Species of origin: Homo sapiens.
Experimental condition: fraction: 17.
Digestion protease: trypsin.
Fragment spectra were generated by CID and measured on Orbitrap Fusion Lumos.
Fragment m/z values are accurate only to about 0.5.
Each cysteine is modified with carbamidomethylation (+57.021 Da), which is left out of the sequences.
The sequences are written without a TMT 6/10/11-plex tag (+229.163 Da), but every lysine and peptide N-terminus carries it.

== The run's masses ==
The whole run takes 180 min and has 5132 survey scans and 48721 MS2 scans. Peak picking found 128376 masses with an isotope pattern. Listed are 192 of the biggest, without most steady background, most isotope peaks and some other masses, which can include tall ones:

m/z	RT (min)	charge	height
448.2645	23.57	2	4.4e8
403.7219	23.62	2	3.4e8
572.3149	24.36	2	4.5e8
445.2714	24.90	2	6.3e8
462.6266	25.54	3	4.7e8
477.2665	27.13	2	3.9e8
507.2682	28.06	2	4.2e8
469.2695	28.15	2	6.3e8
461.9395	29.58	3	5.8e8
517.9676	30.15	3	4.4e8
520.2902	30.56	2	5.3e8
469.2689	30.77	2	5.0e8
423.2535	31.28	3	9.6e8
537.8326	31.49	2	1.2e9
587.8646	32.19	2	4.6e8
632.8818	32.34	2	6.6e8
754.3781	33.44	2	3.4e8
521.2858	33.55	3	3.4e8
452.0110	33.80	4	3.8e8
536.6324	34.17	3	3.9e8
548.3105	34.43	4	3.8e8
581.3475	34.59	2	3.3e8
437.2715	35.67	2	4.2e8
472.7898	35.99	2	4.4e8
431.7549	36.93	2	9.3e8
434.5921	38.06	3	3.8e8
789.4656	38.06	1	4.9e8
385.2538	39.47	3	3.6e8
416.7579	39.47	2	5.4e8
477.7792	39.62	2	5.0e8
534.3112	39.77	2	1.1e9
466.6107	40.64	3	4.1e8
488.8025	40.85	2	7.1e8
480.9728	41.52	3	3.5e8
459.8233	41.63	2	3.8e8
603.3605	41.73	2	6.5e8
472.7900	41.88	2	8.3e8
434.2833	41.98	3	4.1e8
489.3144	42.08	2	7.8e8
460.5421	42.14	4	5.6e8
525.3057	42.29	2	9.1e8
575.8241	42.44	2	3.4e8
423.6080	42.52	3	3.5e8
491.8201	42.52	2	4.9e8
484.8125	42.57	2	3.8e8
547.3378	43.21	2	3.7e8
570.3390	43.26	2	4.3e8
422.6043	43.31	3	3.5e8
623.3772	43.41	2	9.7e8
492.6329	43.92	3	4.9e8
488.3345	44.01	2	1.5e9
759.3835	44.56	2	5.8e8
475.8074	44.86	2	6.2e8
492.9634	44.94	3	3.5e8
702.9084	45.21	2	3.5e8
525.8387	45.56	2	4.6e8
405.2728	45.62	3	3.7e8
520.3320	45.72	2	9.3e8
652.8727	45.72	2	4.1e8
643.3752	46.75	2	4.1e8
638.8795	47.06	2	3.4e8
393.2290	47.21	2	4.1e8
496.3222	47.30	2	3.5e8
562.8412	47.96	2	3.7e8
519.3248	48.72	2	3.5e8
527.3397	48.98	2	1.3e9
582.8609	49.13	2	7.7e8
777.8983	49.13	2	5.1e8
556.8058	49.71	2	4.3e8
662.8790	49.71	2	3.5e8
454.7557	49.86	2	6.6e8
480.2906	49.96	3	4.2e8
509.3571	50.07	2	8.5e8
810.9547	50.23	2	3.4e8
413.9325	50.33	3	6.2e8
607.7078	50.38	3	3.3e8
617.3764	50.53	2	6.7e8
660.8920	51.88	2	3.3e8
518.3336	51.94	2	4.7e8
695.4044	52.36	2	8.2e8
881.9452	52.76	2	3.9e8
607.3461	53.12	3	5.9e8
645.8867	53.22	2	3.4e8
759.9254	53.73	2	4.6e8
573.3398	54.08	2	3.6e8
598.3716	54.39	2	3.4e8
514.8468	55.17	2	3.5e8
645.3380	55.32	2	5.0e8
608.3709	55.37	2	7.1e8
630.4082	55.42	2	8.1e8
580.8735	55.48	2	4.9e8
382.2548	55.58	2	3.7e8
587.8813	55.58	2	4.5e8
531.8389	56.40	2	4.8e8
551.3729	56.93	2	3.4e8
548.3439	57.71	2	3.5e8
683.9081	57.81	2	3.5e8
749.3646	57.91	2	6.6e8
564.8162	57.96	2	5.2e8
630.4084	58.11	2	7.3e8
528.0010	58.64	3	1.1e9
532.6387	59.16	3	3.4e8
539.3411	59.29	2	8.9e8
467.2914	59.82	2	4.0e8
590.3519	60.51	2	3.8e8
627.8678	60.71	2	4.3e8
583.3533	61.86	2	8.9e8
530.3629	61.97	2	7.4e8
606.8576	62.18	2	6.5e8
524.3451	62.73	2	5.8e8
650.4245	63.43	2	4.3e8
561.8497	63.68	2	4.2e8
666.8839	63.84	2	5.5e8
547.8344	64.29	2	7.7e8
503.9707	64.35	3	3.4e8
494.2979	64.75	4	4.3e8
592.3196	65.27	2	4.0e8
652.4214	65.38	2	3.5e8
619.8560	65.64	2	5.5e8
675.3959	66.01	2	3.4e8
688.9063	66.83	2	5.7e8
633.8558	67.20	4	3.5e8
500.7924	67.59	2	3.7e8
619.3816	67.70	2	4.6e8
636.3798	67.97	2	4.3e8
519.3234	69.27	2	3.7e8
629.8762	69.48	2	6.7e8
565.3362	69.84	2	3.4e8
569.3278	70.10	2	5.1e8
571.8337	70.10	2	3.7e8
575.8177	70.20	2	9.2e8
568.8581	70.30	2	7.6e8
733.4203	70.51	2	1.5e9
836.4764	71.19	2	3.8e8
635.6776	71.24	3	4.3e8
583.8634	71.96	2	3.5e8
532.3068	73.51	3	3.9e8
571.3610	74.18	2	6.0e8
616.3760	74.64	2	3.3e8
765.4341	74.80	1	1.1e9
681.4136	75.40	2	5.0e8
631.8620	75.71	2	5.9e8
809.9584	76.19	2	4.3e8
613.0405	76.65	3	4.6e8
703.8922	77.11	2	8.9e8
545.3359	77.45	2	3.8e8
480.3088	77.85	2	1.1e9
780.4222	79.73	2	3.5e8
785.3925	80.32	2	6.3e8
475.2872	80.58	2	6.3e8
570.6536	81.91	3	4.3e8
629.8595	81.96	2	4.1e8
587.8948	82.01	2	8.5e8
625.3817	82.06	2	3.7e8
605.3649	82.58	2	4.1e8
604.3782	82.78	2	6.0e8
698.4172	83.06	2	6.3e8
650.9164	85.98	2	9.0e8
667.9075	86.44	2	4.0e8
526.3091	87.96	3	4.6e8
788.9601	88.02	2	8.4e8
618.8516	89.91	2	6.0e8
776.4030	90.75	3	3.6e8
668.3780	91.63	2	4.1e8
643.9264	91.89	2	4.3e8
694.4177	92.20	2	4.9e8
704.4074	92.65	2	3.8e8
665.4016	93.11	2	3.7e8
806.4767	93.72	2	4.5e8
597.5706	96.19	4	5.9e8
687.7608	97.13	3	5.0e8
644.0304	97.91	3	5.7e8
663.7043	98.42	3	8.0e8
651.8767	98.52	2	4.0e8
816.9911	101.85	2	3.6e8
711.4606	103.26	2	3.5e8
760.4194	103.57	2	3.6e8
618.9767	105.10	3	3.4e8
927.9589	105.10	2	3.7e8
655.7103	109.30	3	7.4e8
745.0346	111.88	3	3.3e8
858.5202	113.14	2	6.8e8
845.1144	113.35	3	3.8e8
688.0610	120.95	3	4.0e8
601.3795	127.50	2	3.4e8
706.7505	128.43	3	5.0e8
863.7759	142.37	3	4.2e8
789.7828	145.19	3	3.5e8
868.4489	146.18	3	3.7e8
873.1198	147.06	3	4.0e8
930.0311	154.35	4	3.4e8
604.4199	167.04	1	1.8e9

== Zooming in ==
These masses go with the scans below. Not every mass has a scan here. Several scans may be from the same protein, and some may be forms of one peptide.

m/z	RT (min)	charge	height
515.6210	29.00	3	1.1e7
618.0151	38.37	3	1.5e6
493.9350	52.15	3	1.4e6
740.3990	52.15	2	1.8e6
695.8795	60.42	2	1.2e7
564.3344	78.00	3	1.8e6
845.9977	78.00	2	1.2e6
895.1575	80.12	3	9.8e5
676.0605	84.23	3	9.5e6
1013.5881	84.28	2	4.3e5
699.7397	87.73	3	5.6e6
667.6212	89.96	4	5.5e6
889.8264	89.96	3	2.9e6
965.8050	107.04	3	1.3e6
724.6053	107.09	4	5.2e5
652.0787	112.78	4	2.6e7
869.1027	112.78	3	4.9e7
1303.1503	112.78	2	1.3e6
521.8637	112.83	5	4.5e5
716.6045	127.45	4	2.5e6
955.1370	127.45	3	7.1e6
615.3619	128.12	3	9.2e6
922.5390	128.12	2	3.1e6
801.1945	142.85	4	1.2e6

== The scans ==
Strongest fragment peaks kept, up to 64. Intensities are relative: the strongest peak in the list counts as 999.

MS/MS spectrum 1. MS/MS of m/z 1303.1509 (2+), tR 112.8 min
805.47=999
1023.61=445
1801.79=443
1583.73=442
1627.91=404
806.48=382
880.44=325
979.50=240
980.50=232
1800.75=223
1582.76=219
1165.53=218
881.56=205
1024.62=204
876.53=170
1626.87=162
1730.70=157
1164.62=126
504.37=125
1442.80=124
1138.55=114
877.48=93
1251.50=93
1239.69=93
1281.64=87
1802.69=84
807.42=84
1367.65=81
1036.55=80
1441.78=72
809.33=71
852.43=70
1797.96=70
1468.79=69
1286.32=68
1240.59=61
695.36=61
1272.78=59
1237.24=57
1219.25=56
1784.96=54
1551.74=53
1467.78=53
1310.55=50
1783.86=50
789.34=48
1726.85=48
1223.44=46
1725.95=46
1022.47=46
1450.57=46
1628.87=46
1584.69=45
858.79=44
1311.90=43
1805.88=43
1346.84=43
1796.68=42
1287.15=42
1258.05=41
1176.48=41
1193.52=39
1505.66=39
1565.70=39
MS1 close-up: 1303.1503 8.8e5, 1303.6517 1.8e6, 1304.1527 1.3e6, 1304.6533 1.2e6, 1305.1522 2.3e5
Candidates, best first: {"YAACNAVGQMATDFAPGFQK": "very strong"}
Ions assigned: y_2 = 504.37; b_4 = 695.36; y_5 = 805.47; y_5 iso1 = 806.48; b_5 = 809.33; a_6 = 852.43; y_6 = 876.53; y_6 iso1 = 877.48; b_6 = 880.44; b_6 iso1 = 881.56; b_7 = 979.50; y_7 = 1023.61; y_7 iso1 = 1024.62; b_8 = 1036.55; y_8 = 1138.55; b_9 = 1164.62; y_9 = 1239.69; y_9 iso1 = 1240.59; y_11 = 1441.78; b_12 = 1467.78; y_12-18 = 1551.74; b_13-17 = 1565.70; b_13 = 1582.76; y_13 = 1626.87; y_14 = 1725.95; y_14 iso1 = 1726.85; b_15-17 = 1783.86; b_15-17 iso1 = 1784.96; b_15 = 1800.75

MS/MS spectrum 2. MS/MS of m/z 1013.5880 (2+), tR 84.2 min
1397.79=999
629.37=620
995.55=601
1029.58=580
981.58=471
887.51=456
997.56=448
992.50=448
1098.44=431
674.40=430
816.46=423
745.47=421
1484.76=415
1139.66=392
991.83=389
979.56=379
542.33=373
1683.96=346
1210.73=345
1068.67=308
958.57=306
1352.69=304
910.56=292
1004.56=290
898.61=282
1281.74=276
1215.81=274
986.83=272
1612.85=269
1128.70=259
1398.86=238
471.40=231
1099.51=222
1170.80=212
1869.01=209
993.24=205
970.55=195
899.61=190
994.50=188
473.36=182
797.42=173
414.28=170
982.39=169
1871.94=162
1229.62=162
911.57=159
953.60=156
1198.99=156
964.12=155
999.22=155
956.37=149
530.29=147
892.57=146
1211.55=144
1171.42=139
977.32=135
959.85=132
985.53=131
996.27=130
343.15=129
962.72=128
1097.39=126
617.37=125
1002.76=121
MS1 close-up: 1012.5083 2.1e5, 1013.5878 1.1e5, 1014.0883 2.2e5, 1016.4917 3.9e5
Candidates, best first: {"LAGASPATVAAAAAGSGPK": "very strong"}
Ions assigned: b_1 = 343.15; b_2 = 414.28; b_3 = 471.40; y_2 = 473.36; y_3 = 530.29; b_4 = 542.33; y_4 = 617.37; b_5 = 629.37; y_5 = 674.40; y_6 = 745.47; b_7 = 797.42; y_7 = 816.46; y_8 = 887.51; b_8 = 898.61; b_8 iso1 = 899.61; y_9 = 958.57; b_9-18 = 979.56; b_9 = 997.56; p-18(2+) = 1004.56; y_10 = 1029.58; b_10 = 1068.67; y_11 = 1128.70; b_11 = 1139.66; b_12 = 1210.73; b_12 iso1 = 1211.55; y_12 = 1229.62; b_13 = 1281.74; b_14 = 1352.69; y_14 = 1397.79; y_14 iso1 = 1398.86; y_15 = 1484.76; y_17 = 1612.85; y_18 = 1683.96

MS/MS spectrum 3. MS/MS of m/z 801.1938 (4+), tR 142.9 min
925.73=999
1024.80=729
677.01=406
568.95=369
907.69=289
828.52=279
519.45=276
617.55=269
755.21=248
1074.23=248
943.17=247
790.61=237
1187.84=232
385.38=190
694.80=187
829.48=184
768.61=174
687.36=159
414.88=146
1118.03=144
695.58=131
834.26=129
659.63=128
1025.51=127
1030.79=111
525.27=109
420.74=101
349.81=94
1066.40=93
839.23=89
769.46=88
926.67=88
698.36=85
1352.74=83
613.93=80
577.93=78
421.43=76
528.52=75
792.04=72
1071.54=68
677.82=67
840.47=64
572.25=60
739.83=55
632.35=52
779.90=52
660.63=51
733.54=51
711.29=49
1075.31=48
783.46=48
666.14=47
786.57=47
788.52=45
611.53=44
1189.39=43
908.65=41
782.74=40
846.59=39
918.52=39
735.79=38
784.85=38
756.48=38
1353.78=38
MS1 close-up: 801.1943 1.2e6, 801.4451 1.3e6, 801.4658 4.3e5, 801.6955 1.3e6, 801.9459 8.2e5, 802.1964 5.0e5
Candidates, best first: {"LAAAAAAAQSVYAFSARPLAGGEPVSLGSLR": "very strong"}
Ions assigned: b_6(2+) = 349.81; b_7(2+) = 385.38; y_8(2+) = 414.88; y_6 = 632.35; y_14(2+) = 677.01; b_6 = 698.36; y_15(2+) = 755.21; b_14(2+) = 768.61; y_16(2+) = 790.61; y_8 = 828.52; y_8 iso1 = 829.48; y_17(2+) = 834.26; y_18(2+) = 907.69; b_17(2+) = 925.73; y_19(2+) = 943.17; y_20(2+) = 1024.80; b_19(2+) = 1030.79; b_20(2+) = 1066.40; y_11 = 1071.54; y_21(2+) = 1074.23; y_22(2+) = 1118.03; b_23(2+) = 1187.84; y_14 = 1352.74; y_14 iso1 = 1353.78

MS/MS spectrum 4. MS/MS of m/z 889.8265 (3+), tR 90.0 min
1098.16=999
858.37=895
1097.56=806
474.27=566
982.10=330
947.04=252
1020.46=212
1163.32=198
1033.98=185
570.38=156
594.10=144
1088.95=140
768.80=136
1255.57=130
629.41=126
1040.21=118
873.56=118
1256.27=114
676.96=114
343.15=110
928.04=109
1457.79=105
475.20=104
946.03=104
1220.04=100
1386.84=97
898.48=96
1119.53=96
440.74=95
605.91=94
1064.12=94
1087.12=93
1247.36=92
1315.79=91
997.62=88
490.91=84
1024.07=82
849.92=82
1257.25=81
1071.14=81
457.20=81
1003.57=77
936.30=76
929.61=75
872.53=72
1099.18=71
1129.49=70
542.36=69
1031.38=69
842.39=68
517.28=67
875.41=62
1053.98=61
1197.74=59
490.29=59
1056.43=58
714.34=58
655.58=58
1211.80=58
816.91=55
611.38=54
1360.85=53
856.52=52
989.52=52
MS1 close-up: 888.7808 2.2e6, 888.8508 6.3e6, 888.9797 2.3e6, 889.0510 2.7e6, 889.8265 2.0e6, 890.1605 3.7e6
Candidates, best first: {"LAGASPATVAAAAAAGSGPKDPMAR": "very strong"}
Ions assigned: b_1 = 343.15; y_4-17 or y_12-18(3+) = 457.20; y_4 = 474.27; y_4 iso1 = 475.20; b_4 = 542.36; b_12(2+) = 605.91; b_5-18 = 611.38; b_5 = 629.41; b_14(2+) = 676.96; b_8 = 898.48; y_6-17 = 929.61; y_18(2+) = 936.30; b_9 = 997.62; y_20(2+) = 1020.46; b_20(2+) = 1040.21; b_21(2+) = 1097.56; y_24(2+) = 1163.32; b_23(2+) = 1211.80; b_24(2+) = 1247.36; y_11 = 1315.79; y_12 = 1386.84; y_13 = 1457.79

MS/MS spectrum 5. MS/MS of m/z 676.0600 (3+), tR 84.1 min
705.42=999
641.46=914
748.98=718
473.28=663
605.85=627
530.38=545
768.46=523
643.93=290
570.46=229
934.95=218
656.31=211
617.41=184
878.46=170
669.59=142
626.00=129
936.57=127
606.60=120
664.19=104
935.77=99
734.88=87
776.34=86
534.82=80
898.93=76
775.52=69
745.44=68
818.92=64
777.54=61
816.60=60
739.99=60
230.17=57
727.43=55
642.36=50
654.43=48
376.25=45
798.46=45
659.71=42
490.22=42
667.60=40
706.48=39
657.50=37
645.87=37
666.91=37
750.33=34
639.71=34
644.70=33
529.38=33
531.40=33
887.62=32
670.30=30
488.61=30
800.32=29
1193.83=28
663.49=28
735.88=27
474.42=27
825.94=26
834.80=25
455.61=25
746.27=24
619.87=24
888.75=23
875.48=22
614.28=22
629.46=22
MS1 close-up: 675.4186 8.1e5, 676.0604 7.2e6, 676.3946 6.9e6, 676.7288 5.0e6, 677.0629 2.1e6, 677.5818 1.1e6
The same neutral mass as scan 2, in a different charge state and at about the same time. Recurring here: scan 2's b_5, y_2, y_3, y_4, y_6, y_7 and y_8.
Candidates, best first: {"LAGASPATVAAAAAGSGPK": "very strong"}
Ions assigned: y_1 = 376.25; y_2 = 473.28; y_2 iso1 = 474.42; y_3 = 530.38; y_3 iso1 = 531.40; b_10(2+) = 534.82; b_11(2+) = 570.46; b_12(2+) = 605.85; y_4 = 617.41; b_5 = 629.46; b_13(2+) = 641.46; b_15(2+) = 705.42; y_6-18 = 727.43; y_6 = 745.44; y_6 iso1 = 746.27; b_16(2+) = 748.98; b_17-18(2+) = 768.46; y_7 = 816.60; b_18(2+) = 825.94; y_8 = 887.62; y_8 iso1 = 888.75

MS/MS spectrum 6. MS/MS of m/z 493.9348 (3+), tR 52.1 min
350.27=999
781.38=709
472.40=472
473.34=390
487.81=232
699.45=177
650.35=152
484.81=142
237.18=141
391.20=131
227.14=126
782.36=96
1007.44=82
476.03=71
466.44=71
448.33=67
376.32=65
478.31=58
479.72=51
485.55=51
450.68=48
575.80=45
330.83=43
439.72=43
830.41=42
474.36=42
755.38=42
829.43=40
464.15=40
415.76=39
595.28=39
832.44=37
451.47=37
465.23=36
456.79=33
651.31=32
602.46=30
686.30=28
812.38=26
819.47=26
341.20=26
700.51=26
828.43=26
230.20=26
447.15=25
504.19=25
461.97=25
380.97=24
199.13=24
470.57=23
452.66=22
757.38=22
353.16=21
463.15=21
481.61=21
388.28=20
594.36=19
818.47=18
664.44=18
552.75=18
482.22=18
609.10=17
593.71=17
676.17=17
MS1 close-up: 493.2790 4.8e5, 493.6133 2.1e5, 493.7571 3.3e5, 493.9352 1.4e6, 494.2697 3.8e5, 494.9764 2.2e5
Candidates, best first: {"YQEMPEPK": "very strong"}
Ions assigned: y_2(2+) = 237.18; y_4(2+) = 350.27; y_1 = 376.32; b_4(2+) = 391.20; y_5(2+) = 415.76; b_5(2+) = 439.72; y_2 = 473.34; y_2 iso1 = 474.36; y_3 = 602.46; b_3 = 650.35; b_3 iso1 = 651.31; y_4 = 699.45; y_4 iso1 = 700.51; b_4 = 781.38; b_4 iso1 = 782.36; y_5 = 830.41; b_6 = 1007.44

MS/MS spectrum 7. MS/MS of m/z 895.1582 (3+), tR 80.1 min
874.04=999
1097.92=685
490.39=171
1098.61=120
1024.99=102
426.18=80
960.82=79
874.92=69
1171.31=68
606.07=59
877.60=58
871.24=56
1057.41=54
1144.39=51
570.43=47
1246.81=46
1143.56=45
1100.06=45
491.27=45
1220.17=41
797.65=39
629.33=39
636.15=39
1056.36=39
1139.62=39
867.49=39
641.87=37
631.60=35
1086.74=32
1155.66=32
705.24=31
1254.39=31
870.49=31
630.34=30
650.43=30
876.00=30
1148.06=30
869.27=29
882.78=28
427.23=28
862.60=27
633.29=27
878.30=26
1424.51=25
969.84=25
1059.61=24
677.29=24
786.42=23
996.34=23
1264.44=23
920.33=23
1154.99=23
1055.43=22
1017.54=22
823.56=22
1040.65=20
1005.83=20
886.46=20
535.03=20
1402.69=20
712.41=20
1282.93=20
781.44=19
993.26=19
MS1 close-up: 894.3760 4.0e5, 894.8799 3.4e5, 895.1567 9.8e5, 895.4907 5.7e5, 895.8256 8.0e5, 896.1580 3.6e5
Relative to scan 4, this peptide measures about 16.00 Da heavier. Recurring here: scan 4's b_5 and b_21(2+). Shifted by that mass, divided by the ion's charge: scan 4's y_4 to 490.39, y_12 to 1402.69, y_24(2+) to 1171.31.
Candidates, best first: {"LAGASPATVAAAAAAGSGPKDPM(ox)AR": "strong"}
Ions assigned: y_4 = 490.39; y_4 iso1 = 491.27; b_5 = 629.33; b_7 = 797.65; y_7 = 1059.61; b_21(2+) = 1097.92; y_8-18 or y_22-17(2+) = 1098.61; b_11 = 1139.62; y_24(2+) = 1171.31; y_12 = 1402.69

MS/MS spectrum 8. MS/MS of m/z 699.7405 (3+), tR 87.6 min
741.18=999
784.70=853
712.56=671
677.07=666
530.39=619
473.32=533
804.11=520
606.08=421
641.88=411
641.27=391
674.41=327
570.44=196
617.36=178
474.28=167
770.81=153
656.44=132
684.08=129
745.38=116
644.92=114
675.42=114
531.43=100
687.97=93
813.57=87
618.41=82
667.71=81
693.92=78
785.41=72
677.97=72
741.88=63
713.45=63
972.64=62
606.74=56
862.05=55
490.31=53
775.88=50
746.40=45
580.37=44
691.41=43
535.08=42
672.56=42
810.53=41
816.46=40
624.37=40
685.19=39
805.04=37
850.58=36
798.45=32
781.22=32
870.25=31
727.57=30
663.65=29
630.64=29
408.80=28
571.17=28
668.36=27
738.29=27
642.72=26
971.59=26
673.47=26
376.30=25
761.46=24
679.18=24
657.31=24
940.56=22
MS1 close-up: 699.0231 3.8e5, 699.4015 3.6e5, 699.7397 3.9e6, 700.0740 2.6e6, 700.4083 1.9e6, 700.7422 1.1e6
Compared with scan 4, this peptide measures about 570.26 Da lighter. The peaks in common include scan 4's b_12(2+) and b_14(2+). Shifted by that mass: that scan's y_11 to 745.38 (y_6 here), y_12 to 816.46 (y_7 here).
Candidates, best first: {"LAGASPATVAAAAAAGSGPK": "strong"}
Ions assigned: y_1 = 376.30; y_2 = 473.32; y_2 iso1 = 474.28; y_3 = 530.39; y_3 iso1 = 531.43; b_11(2+) = 570.44; b_12(2+) = 606.08; y_4 = 617.36; y_4 iso1 = 618.41; b_13(2+) = 641.27; y_5-18 = 656.44; y_5-18 iso1 = 657.31; y_5 = 674.41; y_5 iso1 = 675.42; b_14(2+) = 677.07; b_15(2+) = 712.56; b_16(2+) = 741.18; y_6 = 745.38; y_6 iso1 = 746.40; b_17(2+) = 784.70; y_7-18 = 798.45; b_18-18(2+) = 804.11; y_7 = 816.46; y_9-18 = 940.56

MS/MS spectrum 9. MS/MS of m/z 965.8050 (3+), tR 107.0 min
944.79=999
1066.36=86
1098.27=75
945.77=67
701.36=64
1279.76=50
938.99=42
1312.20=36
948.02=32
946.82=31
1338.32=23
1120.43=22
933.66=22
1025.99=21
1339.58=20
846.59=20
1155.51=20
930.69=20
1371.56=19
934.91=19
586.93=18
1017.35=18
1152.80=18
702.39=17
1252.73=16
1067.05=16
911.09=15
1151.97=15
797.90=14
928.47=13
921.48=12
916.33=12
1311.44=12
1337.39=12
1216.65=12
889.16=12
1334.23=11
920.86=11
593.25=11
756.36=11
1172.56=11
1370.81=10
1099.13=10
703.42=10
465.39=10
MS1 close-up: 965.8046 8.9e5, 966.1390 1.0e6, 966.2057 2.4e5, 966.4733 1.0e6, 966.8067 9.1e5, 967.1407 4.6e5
Candidates, best first: {"YAEYFLRPM(ox)LQYVCDNSPEVR": "strong"}
Ions assigned: y_6 = 701.36; y_6 iso1 = 702.39; b_15(2+) = 1098.27

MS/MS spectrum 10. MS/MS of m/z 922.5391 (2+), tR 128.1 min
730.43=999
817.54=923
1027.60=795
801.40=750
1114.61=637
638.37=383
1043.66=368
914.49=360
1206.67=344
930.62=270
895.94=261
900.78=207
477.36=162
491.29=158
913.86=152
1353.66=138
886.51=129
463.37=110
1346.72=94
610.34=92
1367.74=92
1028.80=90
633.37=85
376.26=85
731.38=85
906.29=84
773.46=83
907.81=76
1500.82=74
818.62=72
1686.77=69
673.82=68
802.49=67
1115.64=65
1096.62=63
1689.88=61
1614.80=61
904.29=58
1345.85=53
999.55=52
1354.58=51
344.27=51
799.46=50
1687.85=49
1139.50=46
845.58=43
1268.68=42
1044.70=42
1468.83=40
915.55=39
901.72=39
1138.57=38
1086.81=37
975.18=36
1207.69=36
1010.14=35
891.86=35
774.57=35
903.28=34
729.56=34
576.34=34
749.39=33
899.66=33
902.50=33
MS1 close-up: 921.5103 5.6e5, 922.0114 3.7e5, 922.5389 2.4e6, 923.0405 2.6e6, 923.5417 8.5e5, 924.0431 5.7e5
Candidates, best first: {"NFFYIISPGVTK": "very strong"}
Ions assigned: b_1 = 344.27; y_1 = 376.26; a_2 = 463.37; y_2 = 477.36; b_2 = 491.29; y_3 = 576.34; a_3 = 610.34; y_4 = 633.37; b_3 = 638.37; y_5 = 730.43; y_5 iso1 = 731.38; a_4 = 773.46; y_6-18 = 799.46; b_4 = 801.40; b_4 iso1 = 802.49; y_6 = 817.54; y_6 iso1 = 818.62; a_5 = 886.51; p-18(2+) = 913.86; b_5 = 914.49; b_5 iso1 = 915.55; y_7 = 930.62; a_6 = 999.55; b_6 = 1027.60; y_8 = 1043.66; y_8 iso1 = 1044.70; b_7-18 = 1096.62; b_7 = 1114.61; b_7 iso1 = 1115.64; y_9 = 1206.67; y_9 iso1 = 1207.69; b_9 = 1268.68; y_10 = 1353.66; y_10 iso1 = 1354.58; b_10 = 1367.74; b_11 = 1468.83; y_11 = 1500.82

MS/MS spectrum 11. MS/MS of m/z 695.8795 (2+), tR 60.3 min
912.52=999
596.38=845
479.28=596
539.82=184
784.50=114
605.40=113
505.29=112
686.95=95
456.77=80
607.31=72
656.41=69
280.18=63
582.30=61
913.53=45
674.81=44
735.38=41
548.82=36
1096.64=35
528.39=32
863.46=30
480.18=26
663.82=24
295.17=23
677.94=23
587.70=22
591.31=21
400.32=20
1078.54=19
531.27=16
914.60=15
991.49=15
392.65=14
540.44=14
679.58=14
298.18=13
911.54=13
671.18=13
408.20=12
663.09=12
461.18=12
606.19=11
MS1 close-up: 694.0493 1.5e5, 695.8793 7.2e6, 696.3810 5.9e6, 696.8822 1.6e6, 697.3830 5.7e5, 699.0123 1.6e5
Candidates, best first: {"AVQGAQQPSLY": "very strong"}
Ions assigned: y_2 = 295.17; b_2 = 400.32; y_4 = 479.28; y_4 iso1 = 480.18; b_3 = 528.39; y_5 = 607.31; b_5 = 656.41; p-18(2+) = 686.95; y_6 = 735.38; b_6 = 784.50; y_8 = 863.46; b_7 = 912.52; b_7 iso1 = 913.53; b_9 = 1096.64

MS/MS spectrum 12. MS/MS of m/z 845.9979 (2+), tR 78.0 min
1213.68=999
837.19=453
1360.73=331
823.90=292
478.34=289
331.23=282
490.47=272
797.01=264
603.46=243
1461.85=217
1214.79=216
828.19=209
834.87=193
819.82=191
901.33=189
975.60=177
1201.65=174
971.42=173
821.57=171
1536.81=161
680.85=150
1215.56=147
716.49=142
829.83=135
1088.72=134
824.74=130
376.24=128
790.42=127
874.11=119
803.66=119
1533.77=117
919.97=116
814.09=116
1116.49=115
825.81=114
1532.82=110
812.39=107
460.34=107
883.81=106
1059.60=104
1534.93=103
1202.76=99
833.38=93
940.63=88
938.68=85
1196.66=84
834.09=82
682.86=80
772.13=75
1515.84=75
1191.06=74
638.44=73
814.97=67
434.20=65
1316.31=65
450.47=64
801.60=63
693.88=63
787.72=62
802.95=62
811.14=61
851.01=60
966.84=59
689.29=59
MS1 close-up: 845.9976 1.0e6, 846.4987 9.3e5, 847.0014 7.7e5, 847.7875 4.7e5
Candidates, best first: {"TFPGGTGQIINK": "very strong"}
Ions assigned: b_1 = 331.23; y_1 = 376.24; a_2 = 450.47; b_2-18 = 460.34; b_2 = 478.34; y_2 = 490.47; y_3 = 603.46; y_11(2+) = 680.85; b_5 = 689.29; y_4 = 716.49; b_6 = 790.42; p-18(2+) = 837.19; y_6 = 901.33; b_8 = 975.60; y_8 = 1059.60; b_9 = 1088.72; y_9 = 1116.49; y_10-17 = 1196.66; b_10 = 1201.65; b_10 iso1 = 1202.76; y_10 = 1213.68; y_10 iso1 = 1214.79; y_11 = 1360.73

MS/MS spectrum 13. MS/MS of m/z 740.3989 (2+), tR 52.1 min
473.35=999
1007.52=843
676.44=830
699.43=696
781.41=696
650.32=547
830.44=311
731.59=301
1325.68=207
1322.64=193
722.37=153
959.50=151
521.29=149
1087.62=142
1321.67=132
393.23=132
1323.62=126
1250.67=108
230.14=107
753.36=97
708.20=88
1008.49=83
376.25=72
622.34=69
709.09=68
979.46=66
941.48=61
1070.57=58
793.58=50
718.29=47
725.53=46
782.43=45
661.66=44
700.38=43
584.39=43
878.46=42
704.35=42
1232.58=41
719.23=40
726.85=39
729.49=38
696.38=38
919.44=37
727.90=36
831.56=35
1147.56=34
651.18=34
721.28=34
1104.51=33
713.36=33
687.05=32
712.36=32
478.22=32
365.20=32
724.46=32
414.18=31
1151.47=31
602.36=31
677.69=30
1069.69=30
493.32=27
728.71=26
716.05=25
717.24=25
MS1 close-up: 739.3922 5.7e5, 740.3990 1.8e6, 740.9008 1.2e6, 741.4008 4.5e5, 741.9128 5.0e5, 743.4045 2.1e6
The same neutral mass as scan 6, in a different charge state and at about the same time. The peaks in common include that scan's b_3, b_4, b_6, y_1, y_2, y_3, y_4 and y_5.
Candidates, best first: {"YQEMPEPK": "very strong"}
Ions assigned: a_1 = 365.20; y_1 = 376.25; b_1 = 393.23; y_2 = 473.35; a_2 = 493.32; b_2 = 521.29; y_3-18 = 584.39; y_3 = 602.36; a_3 = 622.34; b_3 = 650.32; b_3 iso1 = 651.18; y_4 = 699.43; y_4 iso1 = 700.38; p-18(2+) = 731.59; a_4 = 753.36; b_4 = 781.41; b_4 iso1 = 782.43; y_5 = 830.44; y_5 iso1 = 831.56; b_5 = 878.46; y_6-18 = 941.48; y_6 = 959.50; a_6 = 979.46; b_6 = 1007.52; b_6 iso1 = 1008.49; y_7-17 = 1070.57; y_7 = 1087.62; b_7 = 1104.51

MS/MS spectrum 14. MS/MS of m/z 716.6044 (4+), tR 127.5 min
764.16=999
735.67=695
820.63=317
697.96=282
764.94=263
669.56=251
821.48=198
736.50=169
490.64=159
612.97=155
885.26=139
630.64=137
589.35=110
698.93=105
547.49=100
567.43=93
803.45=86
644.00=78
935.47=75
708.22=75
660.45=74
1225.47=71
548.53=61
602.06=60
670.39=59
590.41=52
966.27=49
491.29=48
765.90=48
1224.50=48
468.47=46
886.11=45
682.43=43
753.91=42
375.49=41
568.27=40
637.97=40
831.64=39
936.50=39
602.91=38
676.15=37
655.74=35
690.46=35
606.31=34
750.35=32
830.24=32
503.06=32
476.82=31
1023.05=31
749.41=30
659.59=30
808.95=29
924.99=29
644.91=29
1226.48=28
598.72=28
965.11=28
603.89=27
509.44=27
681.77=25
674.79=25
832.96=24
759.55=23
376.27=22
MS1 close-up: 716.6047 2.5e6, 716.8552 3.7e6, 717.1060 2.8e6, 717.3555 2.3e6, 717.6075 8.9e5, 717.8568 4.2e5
Candidates, best first: {"FLVCADCEIGPIGWHCLDDK": "very strong"}
Ions assigned: y_10(3+) or b_2 = 490.64; y_2 = 491.29; y_12(3+) = 547.49; b_3 or y_3-17 = 589.35; y_3 = 606.31; b_8(2+) = 612.97; y_8(2+) = 630.64; b_9(2+) = 669.56; b_10(2+) = 697.96; y_10(2+) = 735.67; b_4 = 749.41; y_11(2+) = 764.16; y_12(2+) or b_5 = 820.63; y_13(2+) = 885.26; b_6 = 935.47; b_6 iso1 = 936.50; y_14(2+) = 965.11; b_8 = 1224.50

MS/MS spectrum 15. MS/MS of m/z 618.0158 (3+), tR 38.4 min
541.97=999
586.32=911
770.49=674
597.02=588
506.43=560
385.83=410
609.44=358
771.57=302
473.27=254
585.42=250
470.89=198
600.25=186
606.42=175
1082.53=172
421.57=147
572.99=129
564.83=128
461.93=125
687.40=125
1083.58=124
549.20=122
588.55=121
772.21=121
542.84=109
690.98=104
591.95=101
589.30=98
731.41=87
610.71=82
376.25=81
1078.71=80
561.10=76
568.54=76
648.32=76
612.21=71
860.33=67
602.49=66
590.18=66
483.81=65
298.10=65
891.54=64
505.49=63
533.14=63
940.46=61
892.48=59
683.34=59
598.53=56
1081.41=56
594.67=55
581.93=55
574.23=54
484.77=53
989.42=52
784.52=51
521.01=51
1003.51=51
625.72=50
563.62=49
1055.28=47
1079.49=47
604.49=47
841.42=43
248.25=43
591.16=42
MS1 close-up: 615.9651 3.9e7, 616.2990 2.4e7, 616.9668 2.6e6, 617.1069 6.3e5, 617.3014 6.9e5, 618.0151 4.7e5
Candidates, best first: {"GPAAAQGSAAAPAEPK": "strong"}
Ions assigned: y_1 = 376.25; y_5(2+) = 385.83; b_9-18(2+) = 461.93; b_9(2+) = 470.89; y_2 = 473.27; b_10(2+) = 506.43; b_11(2+) = 541.97; y_3-17 = 585.42; b_5 = 597.02; y_3 = 602.49; y_5 = 770.49; y_5 iso1 = 771.57; y_6 = 841.42; b_9 = 940.46; b_11 = 1082.53; b_11 iso1 = 1083.58

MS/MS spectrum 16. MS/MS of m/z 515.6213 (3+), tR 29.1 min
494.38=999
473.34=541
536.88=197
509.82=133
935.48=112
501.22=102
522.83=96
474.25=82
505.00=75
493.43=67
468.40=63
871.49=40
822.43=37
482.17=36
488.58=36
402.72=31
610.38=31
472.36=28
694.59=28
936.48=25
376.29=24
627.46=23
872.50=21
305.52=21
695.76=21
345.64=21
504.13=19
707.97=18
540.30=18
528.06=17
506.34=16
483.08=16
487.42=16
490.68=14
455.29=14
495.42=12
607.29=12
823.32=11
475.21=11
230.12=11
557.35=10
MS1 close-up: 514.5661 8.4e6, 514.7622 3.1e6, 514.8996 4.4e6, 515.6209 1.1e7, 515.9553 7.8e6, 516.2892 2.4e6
Candidates, best first: {"ETM(ox)TNLHPK": "very strong"}
Ions assigned: b_4-18(2+) = 345.64; y_1 = 376.29; b_5-18(2+) = 402.72; b_6(2+) = 468.40; y_2 = 473.34; y_2 iso1 = 474.25; p-18(3+) = 509.82; b_7(2+) = 536.88; b_3 = 607.29; y_3 = 610.38; b_5 = 822.43; b_5 iso1 = 823.32; b_6 = 935.48; b_6 iso1 = 936.48

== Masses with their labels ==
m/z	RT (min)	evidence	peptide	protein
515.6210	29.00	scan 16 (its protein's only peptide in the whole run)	ETM(ox)TNLHPK	TYW3 (rests on one peptide)
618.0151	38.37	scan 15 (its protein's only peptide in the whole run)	GPAAAQGSAAAPAEPK	UBQLN2 (rests on one peptide)
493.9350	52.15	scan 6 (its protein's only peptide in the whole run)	YQEMPEPK	NSMAF (rests on one peptide)
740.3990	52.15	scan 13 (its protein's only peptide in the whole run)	YQEMPEPK	NSMAF (rests on one peptide)
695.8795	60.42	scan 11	AVQGAQQPSLY	FLII
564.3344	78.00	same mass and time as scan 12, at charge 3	TFPGGTGQIINK	GALNT1
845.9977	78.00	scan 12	TFPGGTGQIINK	GALNT1
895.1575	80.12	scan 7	LAGASPATVAAAAAAGSGPKDPM(ox)AR	FLII
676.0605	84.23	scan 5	LAGASPATVAAAAAGSGPK	a variant or close relative of FLII
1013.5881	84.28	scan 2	LAGASPATVAAAAAGSGPK	a variant or close relative of FLII
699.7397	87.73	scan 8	LAGASPATVAAAAAAGSGPK	FLII
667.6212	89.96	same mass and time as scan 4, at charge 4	LAGASPATVAAAAAAGSGPKDPMAR	FLII
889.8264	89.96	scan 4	LAGASPATVAAAAAAGSGPKDPMAR	FLII
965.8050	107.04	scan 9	YAEYFLRPM(ox)LQYVCDNSPEVR	IPO5
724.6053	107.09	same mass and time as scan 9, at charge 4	YAEYFLRPM(ox)LQYVCDNSPEVR	IPO5
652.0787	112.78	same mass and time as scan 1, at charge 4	YAACNAVGQMATDFAPGFQK	IPO5
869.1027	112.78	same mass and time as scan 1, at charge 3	YAACNAVGQMATDFAPGFQK	IPO5
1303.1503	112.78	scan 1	YAACNAVGQMATDFAPGFQK	IPO5
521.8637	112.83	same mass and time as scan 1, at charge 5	YAACNAVGQMATDFAPGFQK	IPO5
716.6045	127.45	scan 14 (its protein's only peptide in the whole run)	FLVCADCEIGPIGWHCLDDK	RABIF (rests on one peptide)
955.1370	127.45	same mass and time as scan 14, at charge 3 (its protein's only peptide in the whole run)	FLVCADCEIGPIGWHCLDDK	RABIF (rests on one peptide)
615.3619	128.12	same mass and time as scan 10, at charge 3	NFFYIISPGVTK	GALNT1
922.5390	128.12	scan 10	NFFYIISPGVTK	GALNT1
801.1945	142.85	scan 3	LAAAAAAAQSVYAFSARPLAGGEPVSLGSLR	GPX1

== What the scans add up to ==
- Scans 1 and 9: 2 peptides of Importin-5 (IPO5, O00410). These scans cover residues 417-436 and 902-922 of its 1097 residues.
- Scans 2, 4, 5, 7, 8 and 11: 4 peptides of Protein flightless-1 homolog (FLII, Q13045) or of its close relatives.
- Scans 10 and 12: 2 peptides of Polypeptide N-acetylgalactosaminyltransferase 1 (GALNT1, Q10472). These scans cover residues 353-364 and 379-390 of its 559 residues.